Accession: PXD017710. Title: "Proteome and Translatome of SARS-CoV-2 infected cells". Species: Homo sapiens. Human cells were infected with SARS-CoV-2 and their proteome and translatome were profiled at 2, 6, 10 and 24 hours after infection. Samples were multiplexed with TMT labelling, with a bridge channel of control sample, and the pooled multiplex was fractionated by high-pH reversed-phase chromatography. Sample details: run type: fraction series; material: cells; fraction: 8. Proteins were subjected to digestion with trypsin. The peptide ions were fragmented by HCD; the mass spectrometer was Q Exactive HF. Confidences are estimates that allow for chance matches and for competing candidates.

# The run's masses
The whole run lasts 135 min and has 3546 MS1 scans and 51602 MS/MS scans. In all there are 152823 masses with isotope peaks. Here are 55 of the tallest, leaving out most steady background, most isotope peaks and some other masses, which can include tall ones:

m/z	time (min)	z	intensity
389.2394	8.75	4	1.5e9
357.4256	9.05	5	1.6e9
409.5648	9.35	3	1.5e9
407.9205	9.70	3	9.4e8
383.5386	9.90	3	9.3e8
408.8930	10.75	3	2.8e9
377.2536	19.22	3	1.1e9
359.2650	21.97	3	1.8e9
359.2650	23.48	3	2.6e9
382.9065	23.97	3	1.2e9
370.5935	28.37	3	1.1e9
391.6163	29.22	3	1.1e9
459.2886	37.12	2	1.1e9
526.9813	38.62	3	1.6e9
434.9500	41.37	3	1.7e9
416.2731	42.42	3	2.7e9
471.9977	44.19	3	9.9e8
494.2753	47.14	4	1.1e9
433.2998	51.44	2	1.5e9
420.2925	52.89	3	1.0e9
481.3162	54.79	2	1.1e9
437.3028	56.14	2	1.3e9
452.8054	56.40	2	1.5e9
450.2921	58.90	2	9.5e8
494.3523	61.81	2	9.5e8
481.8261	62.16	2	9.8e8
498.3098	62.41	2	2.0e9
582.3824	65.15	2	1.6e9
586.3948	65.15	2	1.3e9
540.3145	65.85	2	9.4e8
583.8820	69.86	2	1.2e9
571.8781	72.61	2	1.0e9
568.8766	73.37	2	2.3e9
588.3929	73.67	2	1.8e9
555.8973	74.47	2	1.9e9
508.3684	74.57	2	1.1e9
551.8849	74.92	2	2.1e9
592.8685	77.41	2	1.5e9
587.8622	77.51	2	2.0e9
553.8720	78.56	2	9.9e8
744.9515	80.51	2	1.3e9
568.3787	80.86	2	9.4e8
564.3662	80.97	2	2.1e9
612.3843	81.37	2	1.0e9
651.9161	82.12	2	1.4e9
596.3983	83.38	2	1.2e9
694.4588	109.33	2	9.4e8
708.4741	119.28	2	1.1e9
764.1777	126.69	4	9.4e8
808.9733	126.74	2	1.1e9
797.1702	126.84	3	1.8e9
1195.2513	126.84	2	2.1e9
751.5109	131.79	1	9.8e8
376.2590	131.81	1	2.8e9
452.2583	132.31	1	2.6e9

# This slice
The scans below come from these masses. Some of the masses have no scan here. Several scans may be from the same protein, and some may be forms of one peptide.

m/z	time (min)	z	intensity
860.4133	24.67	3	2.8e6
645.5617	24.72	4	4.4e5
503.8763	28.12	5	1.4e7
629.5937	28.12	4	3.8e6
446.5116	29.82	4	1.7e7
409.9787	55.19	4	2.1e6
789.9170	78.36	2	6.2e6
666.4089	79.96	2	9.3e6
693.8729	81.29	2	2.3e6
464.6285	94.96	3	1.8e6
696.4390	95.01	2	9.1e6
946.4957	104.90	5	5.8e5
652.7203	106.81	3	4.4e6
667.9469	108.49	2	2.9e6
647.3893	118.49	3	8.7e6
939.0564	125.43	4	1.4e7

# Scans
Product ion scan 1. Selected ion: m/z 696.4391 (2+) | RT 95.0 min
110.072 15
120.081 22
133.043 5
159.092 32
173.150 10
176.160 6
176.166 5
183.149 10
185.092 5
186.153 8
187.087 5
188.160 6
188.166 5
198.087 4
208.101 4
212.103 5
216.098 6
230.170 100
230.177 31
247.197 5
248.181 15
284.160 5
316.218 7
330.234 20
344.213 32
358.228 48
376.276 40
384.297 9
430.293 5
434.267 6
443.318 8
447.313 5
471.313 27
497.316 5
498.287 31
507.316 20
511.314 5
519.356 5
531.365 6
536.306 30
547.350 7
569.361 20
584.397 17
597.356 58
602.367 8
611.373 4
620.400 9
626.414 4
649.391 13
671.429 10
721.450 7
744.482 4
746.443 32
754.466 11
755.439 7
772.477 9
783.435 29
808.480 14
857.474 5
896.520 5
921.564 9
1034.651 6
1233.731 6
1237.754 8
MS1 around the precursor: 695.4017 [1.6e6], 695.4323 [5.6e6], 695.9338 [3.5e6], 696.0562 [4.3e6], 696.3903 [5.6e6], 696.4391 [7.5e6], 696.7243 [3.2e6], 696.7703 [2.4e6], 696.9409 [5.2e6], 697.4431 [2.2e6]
Assignments: y1+ at 376.276; y2+ at 507.316; y3+ at 620.400; y4+ at 721.450; y5+ at 808.480; y6+ at 921.564; y7+ at 1034.651; b1+ at 358.228; b2+ at 471.313; b3+ at 584.397; b4+ at 671.429; b5+ at 772.477; b5-H2O+ at 754.466; a1+ at 330.234; a2+ at 443.318; a5+ at 744.482; cleaved tag at 230.170
Possible sequences:
1) [+229.1629]-QLLSTIMK[+229.1629] (0.99)

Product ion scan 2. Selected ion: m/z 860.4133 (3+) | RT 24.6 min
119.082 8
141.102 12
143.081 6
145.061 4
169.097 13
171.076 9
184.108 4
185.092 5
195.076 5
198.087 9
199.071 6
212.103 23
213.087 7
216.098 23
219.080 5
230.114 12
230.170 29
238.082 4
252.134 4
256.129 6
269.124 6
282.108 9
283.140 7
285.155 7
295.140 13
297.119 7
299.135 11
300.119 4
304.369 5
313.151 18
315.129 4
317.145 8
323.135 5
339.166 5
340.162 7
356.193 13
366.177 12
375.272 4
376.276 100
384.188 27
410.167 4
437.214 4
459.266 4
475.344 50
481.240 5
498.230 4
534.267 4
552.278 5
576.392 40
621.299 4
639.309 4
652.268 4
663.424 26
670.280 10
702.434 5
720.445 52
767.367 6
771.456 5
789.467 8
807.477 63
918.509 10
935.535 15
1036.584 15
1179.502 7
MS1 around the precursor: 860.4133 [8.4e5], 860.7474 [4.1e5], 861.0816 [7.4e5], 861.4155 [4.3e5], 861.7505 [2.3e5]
Assignments: y1+ at 376.276; y2+ at 475.344; y3+ at 576.392; y4+ at 663.424; y5+ at 720.445; y6+ at 807.477; y7+ at 935.535; y8+ at 1036.584; b2+ at 169.097; b3+ at 283.140; b4+ at 384.188; b5+ at 481.240; b6+ at 552.278; b7+ at 639.309; b9+ at 767.367; y5-H2O+ at 702.434; y6-H2O+ at 789.467; y7-NH3+ at 918.509; y7-H2O++ at 459.266; b4-H2O+ at 366.177; b6-H2O+ at 534.267; b7-H2O+ at 621.299; b14-H2O+ at 1179.502; a2+ at 141.102; a4+ at 356.193; internal SG at 145.061; internal PN-CO at 184.108; internal NT-H2O at 198.087; internal PN at 212.103; internal NT at 216.098; internal SM at 219.080; internal QT at 230.114; internal PAS at 256.129; internal PNT-H2O at 295.140; internal SQT-H2O at 299.135; internal PNT at 313.151; internal SQT at 317.145; internal PASGAN at 498.230; cleaved tag at 230.170
Possible sequences:
1) APNTPASGANGDGSMSQTQSGSTVK[+229.1629] (0.99)

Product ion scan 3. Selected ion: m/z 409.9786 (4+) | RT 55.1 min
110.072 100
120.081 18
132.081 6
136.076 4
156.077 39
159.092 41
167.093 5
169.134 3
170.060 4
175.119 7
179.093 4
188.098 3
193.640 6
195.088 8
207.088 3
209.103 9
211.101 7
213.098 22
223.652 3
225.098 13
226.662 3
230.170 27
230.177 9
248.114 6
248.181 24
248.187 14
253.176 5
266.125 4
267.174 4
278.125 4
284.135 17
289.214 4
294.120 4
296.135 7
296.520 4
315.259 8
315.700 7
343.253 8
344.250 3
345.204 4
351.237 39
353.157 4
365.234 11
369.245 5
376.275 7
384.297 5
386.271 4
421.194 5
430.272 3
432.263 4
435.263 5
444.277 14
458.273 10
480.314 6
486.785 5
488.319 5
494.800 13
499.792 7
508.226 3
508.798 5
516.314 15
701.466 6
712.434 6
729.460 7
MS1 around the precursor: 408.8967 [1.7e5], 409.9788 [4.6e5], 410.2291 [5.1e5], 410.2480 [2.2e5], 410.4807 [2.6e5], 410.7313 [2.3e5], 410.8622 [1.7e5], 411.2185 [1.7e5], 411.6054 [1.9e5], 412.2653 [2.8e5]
Assignments: y1+ at 156.077; y2+ at 213.098; y3+ at 284.135; y4+ at 421.194; y4++ at 211.101; y5+ at 508.226; b1+ at 386.271; b1++ at 193.640; b2++ at 267.174; b3++ at 315.700; b4+ at 729.460; b4++ at 365.234; b5++ at 458.273; b6++ at 508.798; y2-H2O+ at 195.088; y3-H2O+ at 266.125; b2-NH3+ at 516.314; b4-NH3+ at 712.434; b6-H2O++ at 499.792; a4+ at 701.466; internal SH-H2O at 207.088; internal HA at 209.103; internal SH at 225.098; internal SHA-H2O at 278.125; internal SHA at 296.135; internal SHAG at 353.157; H immonium at 110.072; F immonium at 120.081; W immonium at 159.092; cleaved tag at 230.170
Possible sequences:
1) [+229.1629]-RFPVWTISHAGH (0.99)

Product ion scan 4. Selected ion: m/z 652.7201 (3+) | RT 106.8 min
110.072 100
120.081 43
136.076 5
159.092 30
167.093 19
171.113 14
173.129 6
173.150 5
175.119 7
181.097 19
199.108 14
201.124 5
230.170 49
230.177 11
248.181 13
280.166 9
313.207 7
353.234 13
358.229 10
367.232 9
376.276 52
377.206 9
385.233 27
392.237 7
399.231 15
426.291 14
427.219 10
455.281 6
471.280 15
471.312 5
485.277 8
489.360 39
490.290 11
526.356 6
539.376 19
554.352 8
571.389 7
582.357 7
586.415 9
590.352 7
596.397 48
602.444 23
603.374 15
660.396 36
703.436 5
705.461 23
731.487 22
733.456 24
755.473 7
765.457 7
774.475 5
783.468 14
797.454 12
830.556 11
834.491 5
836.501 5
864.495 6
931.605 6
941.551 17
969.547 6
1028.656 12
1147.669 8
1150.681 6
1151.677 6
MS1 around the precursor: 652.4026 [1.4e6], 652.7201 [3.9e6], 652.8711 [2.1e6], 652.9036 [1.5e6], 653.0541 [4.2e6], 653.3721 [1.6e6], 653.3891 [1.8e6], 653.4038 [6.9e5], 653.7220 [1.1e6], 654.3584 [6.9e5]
Assignments: y1+ at 376.276; y2+ at 489.360; y3+ at 602.444; y4+ at 731.487; y5+ at 830.556; y6+ at 931.605; y7+ at 1028.656; b1+ at 377.206; b2+ at 490.290; b3+ at 603.374; b4+ at 660.396; b5+ at 797.454; b5++ at 399.231; b2-CH4SO+ at 426.291; b3-CH4SO+ at 539.376; b4-CH4SO+ at 596.397; b5-CH4SO+ at 733.456; b6-CH4SO+ at 864.495; internal PTVE at 427.219; H immonium at 110.072; cleaved tag at 230.170
Possible sequences:
1) [+229.1629]-M[+15.9949]LLGHMPTVELLK[+229.1629] (0.99)

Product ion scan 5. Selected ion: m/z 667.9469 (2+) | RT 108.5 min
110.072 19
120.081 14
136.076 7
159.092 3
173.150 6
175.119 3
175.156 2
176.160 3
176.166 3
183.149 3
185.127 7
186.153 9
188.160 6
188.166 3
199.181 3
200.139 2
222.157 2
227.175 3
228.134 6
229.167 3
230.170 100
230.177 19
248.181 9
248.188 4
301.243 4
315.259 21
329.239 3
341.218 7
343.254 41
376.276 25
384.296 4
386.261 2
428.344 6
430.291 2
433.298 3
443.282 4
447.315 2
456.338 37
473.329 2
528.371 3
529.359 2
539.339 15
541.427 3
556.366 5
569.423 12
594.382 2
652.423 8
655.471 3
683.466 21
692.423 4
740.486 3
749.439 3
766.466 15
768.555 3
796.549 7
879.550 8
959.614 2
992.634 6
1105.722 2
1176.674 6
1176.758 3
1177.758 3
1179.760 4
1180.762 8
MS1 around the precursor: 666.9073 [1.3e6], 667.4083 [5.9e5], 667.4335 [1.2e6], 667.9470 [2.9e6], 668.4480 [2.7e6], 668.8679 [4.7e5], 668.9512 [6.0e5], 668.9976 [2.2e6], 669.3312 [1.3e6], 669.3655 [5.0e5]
Assignments: y1+ at 376.276; y2+ at 539.339; y3+ at 652.423; y4+ at 766.466; y5+ at 879.550; y6+ at 992.634; b1+ at 343.254; b2+ at 456.338; b3+ at 569.423; b4+ at 683.466; b5+ at 796.549; b6+ at 959.614; y4-NH3+ at 749.439; a1+ at 315.259; a2+ at 428.344; a3+ at 541.427; a4+ at 655.471; a5+ at 768.555; internal LI-CO at 199.181; internal IN-CO at 200.139; internal LI at 227.175; internal IN at 228.134; internal LIN at 341.218; Y immonium at 136.076; cleaved tag at 230.170
Possible sequences:
1) [+229.1629]-LLINLYK[+229.1629] (0.99)
Likely also present: [+229.1629]-VGGLLAFAK[+229.1629] [z=2] - b2+ at 386.261; b3+ at 443.282; y2+ at 447.315; b4+ at 556.366; y3+ at 594.382; b6+ at 740.486

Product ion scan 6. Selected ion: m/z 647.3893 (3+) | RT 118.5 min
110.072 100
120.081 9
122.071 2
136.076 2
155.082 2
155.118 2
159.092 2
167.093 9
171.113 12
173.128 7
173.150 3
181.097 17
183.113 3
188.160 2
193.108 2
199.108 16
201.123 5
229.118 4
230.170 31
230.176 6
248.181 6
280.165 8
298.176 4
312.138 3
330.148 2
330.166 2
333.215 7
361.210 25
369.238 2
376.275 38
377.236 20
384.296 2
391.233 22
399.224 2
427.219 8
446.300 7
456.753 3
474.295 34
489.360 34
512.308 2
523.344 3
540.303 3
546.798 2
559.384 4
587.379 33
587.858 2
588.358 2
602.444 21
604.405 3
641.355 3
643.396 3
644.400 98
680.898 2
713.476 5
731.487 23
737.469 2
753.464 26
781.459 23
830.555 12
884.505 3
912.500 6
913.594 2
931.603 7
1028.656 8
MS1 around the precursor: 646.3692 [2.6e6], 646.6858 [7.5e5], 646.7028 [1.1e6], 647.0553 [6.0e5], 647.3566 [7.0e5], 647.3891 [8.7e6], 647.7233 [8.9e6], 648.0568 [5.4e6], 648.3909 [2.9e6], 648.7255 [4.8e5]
Relative to scan 4, the neutral mass is about 15.99 Da lighter. The peaks in common include scan 4's y1+, y2+, y3+, y4+, y5+, y6+ and y7+. Moved by the same mass: that scan's b1+ to 361.210, b2+ to 474.295, b3+ to 587.379, b4+ to 644.400, b5+ to 781.459.
Assignments: y1+ at 376.275; y2+ at 489.360; y3+ at 602.444; y4+ at 731.487; y5+ at 830.555; y6+ at 931.603; y7+ at 1028.656; b1+ at 361.210; b2+ at 474.295; b3+ at 587.379; b4+ at 644.400; b5+ at 781.459; b5++ at 391.233; b6+ at 912.500; b6++ at 456.753; y4-H2O+ at 713.476; y6-H2O+ at 913.594; b8-H2O++ at 546.798; a1+ at 333.215; a2+ at 446.300; a3+ at 559.384; a5+ at 753.464; a6+ at 884.505; internal LG at 171.113; internal TV-CO at 173.128; internal PT-H2O at 181.097; internal TV-H2O at 183.113; internal PT at 199.108; internal TV at 201.123; internal VE at 229.118; internal PTV-H2O at 280.165; internal PTV at 298.176; internal MPT-H2O at 312.138; internal MPT at 330.148; internal TVE at 330.166; internal PTVE at 427.219; internal PTVEL at 540.303; H immonium at 110.072; cleaved tag at 230.170
Possible sequences:
1) [+229.1629]-MLLGHMPTVELLK[+229.1629] (0.99)

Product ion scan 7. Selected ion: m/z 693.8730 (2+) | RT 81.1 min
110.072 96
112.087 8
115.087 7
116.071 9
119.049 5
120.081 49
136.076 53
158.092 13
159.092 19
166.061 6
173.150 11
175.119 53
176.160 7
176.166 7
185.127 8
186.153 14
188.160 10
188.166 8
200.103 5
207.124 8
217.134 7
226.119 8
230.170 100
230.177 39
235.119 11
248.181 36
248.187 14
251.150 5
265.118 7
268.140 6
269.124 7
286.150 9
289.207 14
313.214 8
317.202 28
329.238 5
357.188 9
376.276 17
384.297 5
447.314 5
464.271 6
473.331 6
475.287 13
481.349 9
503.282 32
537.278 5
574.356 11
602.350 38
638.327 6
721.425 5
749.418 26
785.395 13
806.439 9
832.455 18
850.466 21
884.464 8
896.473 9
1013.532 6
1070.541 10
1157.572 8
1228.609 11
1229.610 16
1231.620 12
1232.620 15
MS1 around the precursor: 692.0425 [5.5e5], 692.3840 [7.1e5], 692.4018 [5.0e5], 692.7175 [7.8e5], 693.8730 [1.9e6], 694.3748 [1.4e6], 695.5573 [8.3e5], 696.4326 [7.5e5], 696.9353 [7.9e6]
Assignments: y1+ at 175.119; y4+ at 537.278; y5+ at 638.327; y6+ at 785.395; y7+ at 884.464; y8+ at 1070.541; b1+ at 317.202; b2+ at 503.282; b3+ at 602.350; b4+ at 749.418; b5+ at 850.466; b6+ at 1013.532; y1-NH3+ at 158.092; y2-NH3+ at 286.150; y3-NH3+ at 357.188; b5-H2O+ at 832.455; a1+ at 289.207; a2+ at 475.287; a3+ at 574.356; a4+ at 721.425; internal AQ at 200.103; internal TY at 265.118; R-NH3 immonium at 112.087; F immonium at 120.081; Y immonium at 136.076; W immonium at 159.092; cleaved tag at 230.170
Possible sequences:
1) [+229.1629]-SWVFTYAQR (0.99)

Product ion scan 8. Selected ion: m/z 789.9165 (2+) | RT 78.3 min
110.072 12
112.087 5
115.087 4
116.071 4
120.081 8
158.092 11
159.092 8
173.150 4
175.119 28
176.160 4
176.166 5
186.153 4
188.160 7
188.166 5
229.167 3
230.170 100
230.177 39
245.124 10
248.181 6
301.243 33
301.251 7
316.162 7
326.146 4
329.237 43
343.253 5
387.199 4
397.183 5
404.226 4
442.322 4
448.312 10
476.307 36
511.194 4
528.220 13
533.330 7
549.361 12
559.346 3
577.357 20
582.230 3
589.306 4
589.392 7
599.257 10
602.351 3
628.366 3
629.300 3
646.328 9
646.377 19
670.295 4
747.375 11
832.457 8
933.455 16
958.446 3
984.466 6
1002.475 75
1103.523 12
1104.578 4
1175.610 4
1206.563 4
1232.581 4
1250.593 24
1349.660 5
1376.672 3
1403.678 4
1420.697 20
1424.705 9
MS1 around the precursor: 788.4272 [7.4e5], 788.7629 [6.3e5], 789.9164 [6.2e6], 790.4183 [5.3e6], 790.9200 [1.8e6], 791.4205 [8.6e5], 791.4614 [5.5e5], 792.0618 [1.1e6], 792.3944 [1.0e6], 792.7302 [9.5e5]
Assignments: y1+ at 175.119; y4+ at 404.226; y7+ at 589.306; y8+ at 646.328; y9+ at 747.375; y10+ at 933.455; y11+ at 1002.475; y12+ at 1103.523; y13+ at 1250.593; b1+ at 329.237; b2+ at 476.307; b3+ at 577.357; b4+ at 646.377; b5+ at 832.457; b9+ at 1104.578; b10+ at 1175.610; y1-NH3+ at 158.092; y2-NH3+ at 245.124; y3-NH3+ at 316.162; y4-NH3+ at 387.199; y8-NH3+ at 629.300; y11-H2O+ at 984.466; y13-H2O+ at 1232.581; b3-H2O+ at 559.346; b4-H2O+ at 628.366; a1+ at 301.243; a2+ at 448.312; a3+ at 549.361; R-NH3 immonium at 112.087; F immonium at 120.081; W immonium at 159.092; cleaved tag at 230.170
Possible sequences:
1) [+229.1629]-VFTS[-18.0106]WTGGGAAASR (0.90)

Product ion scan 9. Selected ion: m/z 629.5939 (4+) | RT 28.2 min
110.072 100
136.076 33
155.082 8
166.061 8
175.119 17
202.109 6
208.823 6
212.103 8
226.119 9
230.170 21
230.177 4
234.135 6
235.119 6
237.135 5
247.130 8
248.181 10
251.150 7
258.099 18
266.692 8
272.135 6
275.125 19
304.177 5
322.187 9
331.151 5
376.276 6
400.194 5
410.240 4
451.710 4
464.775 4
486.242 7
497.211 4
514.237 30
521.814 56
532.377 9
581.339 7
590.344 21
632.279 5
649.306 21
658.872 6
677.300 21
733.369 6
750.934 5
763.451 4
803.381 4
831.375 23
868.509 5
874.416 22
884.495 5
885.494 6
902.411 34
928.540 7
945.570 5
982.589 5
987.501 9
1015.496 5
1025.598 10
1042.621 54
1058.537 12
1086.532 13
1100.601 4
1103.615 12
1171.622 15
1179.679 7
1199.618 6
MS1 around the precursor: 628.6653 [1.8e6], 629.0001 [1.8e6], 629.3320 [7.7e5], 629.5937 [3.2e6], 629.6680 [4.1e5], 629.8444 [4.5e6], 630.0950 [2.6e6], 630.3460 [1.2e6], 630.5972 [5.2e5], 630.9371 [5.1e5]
Assignments: y1+ at 175.119; y2+ at 532.377; y2++ at 266.692; y6+ at 945.570; y7+ at 1042.621; y7++ at 521.814; y8+ at 1179.679; y8++ at 590.344; y9++ at 658.872; y11++ at 750.934; y14+++ at 581.339; b2+ at 272.135; b3+ at 400.194; b4+ at 514.237; b5+ at 677.300; b7+ at 831.375; b8+ at 902.411; b8++ at 451.710; b9+ at 1015.496; b10+ at 1086.532; b11+ at 1199.618; y6-NH3+ at 928.540; y6-NH3++ at 464.775; y7-NH3+ at 1025.598; y19-NH3++ at 1171.622; b4-NH3+ at 497.211; a4+ at 486.242; a5+ at 649.306; a7+ at 803.381; a8+ at 874.416; a9+ at 987.501; a10+ at 1058.537; internal PG at 155.082; internal PN at 212.103; internal PGA at 226.119; internal HP at 235.119; internal HH-CO at 247.130; internal IH at 251.150; internal HH at 275.125; internal AIH at 322.187; internal PGAIA at 410.240; internal PNVAEK[+229.1629] at 868.509; H immonium at 110.072; Y immonium at 136.076; cleaved tag at 230.170
Possible sequences:
1) RDQNYPGAIAIHHPNVAEK[+229.1629]R (0.99)

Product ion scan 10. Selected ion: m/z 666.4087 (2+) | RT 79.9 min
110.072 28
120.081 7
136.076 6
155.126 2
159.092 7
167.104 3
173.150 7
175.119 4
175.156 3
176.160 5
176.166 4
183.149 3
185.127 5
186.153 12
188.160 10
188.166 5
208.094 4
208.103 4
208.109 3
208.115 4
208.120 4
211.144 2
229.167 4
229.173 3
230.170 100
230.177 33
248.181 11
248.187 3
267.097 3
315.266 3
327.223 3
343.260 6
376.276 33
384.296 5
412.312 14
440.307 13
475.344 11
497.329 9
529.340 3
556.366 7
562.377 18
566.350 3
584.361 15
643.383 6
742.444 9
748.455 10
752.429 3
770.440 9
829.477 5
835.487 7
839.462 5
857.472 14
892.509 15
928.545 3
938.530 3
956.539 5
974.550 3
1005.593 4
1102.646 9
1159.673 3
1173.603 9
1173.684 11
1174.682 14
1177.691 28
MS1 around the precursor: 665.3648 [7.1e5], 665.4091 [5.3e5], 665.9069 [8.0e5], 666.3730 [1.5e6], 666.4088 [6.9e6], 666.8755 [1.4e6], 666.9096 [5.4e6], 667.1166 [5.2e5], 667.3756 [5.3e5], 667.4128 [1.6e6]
Assignments: y1+ at 376.276; y2+ at 475.344; y3+ at 562.377; y4+ at 748.455; y5+ at 835.487; y6+ at 892.509; y7+ at 1005.593; b1+ at 327.223; b2+ at 440.307; b3+ at 497.329; b4+ at 584.361; b5+ at 770.440; b6+ at 857.472; b7+ at 956.539; b4-H2O+ at 566.350; b5-H2O+ at 752.429; b6-H2O+ at 839.462; b7-H2O+ at 938.530; a2+ at 412.312; a4+ at 556.366; a5+ at 742.444; a6+ at 829.477; a7+ at 928.545; W immonium at 159.092; cleaved tag at 230.170
Possible sequences:
1) [+229.1629]-PLGSWSVK[+229.1629] (0.99)

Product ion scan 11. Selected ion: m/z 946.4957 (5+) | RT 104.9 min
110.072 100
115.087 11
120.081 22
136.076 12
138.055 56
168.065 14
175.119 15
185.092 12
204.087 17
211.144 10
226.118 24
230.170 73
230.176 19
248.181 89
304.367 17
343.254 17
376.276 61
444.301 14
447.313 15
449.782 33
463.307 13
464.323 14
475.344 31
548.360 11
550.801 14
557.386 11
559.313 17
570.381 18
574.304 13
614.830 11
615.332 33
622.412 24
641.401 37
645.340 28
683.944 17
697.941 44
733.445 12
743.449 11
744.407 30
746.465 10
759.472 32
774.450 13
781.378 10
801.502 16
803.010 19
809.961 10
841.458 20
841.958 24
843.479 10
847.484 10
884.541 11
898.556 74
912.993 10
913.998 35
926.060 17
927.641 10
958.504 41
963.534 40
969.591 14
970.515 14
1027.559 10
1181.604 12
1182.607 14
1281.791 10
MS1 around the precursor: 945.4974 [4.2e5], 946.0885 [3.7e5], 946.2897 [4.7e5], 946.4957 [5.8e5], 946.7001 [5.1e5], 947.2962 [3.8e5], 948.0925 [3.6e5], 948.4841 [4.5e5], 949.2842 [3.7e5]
Assignments: y1+ at 376.276; y2+ at 475.344; y3-NH3+ at 557.386; precursor++++ at 1182.607; F immonium at 120.081; Y immonium at 136.076; cleaved tag at 230.170
Possible sequences:
1) [+229.1629]-GLQVMNLENEFSPLNILEPFC[+57.0215]LANAAYLGGQEMMEVVK[+229.1629] selected as M+1 (0.50)
2) [+229.1629]-K[+229.1629]LNLAPAATTSNEPSGNNPPTHLSLDPTNAENTASQSPRTR (0.15)
3) none of these (0.35)
More than one sequence is compatible with the scan.

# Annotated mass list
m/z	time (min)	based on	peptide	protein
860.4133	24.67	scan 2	APNTPASGANGDGSMSQTQSGSTVK[+229.1629]	Protease 1 (P15636) of Achromobacter lyticus, a contaminant
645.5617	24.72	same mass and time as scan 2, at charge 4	APNTPASGANGDGSMSQTQSGSTVK[+229.1629]	Protease 1 (P15636) of Achromobacter lyticus, a contaminant
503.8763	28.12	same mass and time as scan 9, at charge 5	RDQNYPGAIAIHHPNVAEK[+229.1629]R	Protease 1 (P15636) of Achromobacter lyticus, a contaminant
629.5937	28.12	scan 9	RDQNYPGAIAIHHPNVAEK[+229.1629]R	Protease 1 (P15636) of Achromobacter lyticus, a contaminant
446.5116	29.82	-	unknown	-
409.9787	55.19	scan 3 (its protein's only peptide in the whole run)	[+229.1629]-RFPVWTISHAGH	LDAH (rests on one peptide)
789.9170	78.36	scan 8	[+229.1629]-VFTS[-18.0106]WTGGGAAASR	Protease 1 (P15636) of Achromobacter lyticus, a contaminant
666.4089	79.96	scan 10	[+229.1629]-PLGSWSVK[+229.1629]	NOL11
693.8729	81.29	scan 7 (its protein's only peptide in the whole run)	[+229.1629]-SWVFTYAQR	SPRYD4 (rests on one peptide)
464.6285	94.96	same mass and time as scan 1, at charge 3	[+229.1629]-QLLSTIMK[+229.1629]	NOL11
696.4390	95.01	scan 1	[+229.1629]-QLLSTIMK[+229.1629]	NOL11
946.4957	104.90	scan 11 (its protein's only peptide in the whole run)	[+229.1629]-GLQVMNLENEFSPLNILEPFC[+57.0215]LANAAYLGGQEMMEVVK[+229.1629] selected as M+1 (uncertain)	LDAH, if the peptide is right (rests on one peptide)
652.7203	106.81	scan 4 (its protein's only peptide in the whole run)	[+229.1629]-M[+15.9949]LLGHMPTVELLK[+229.1629]	PCID2 (rests on one peptide)
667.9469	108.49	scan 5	[+229.1629]-LLINLYK[+229.1629]	NOL11
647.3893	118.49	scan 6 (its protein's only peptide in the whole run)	[+229.1629]-MLLGHMPTVELLK[+229.1629]	PCID2 (rests on one peptide)
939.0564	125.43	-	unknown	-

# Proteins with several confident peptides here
- Scans 1, 5 and 10: 3 peptides of Nucleolar protein 11 (NOL11, Q9H8H0). These scans cover residues 53-60, 400-407 and 670-676 of its 719 residues.
- Scans 2, 8 and 9: 3 peptides of Protease 1 (P15636, Achromobacter lyticus), a common contaminant. These scans cover residues 287-311, 342-361 and 435-448 of its 653 residues.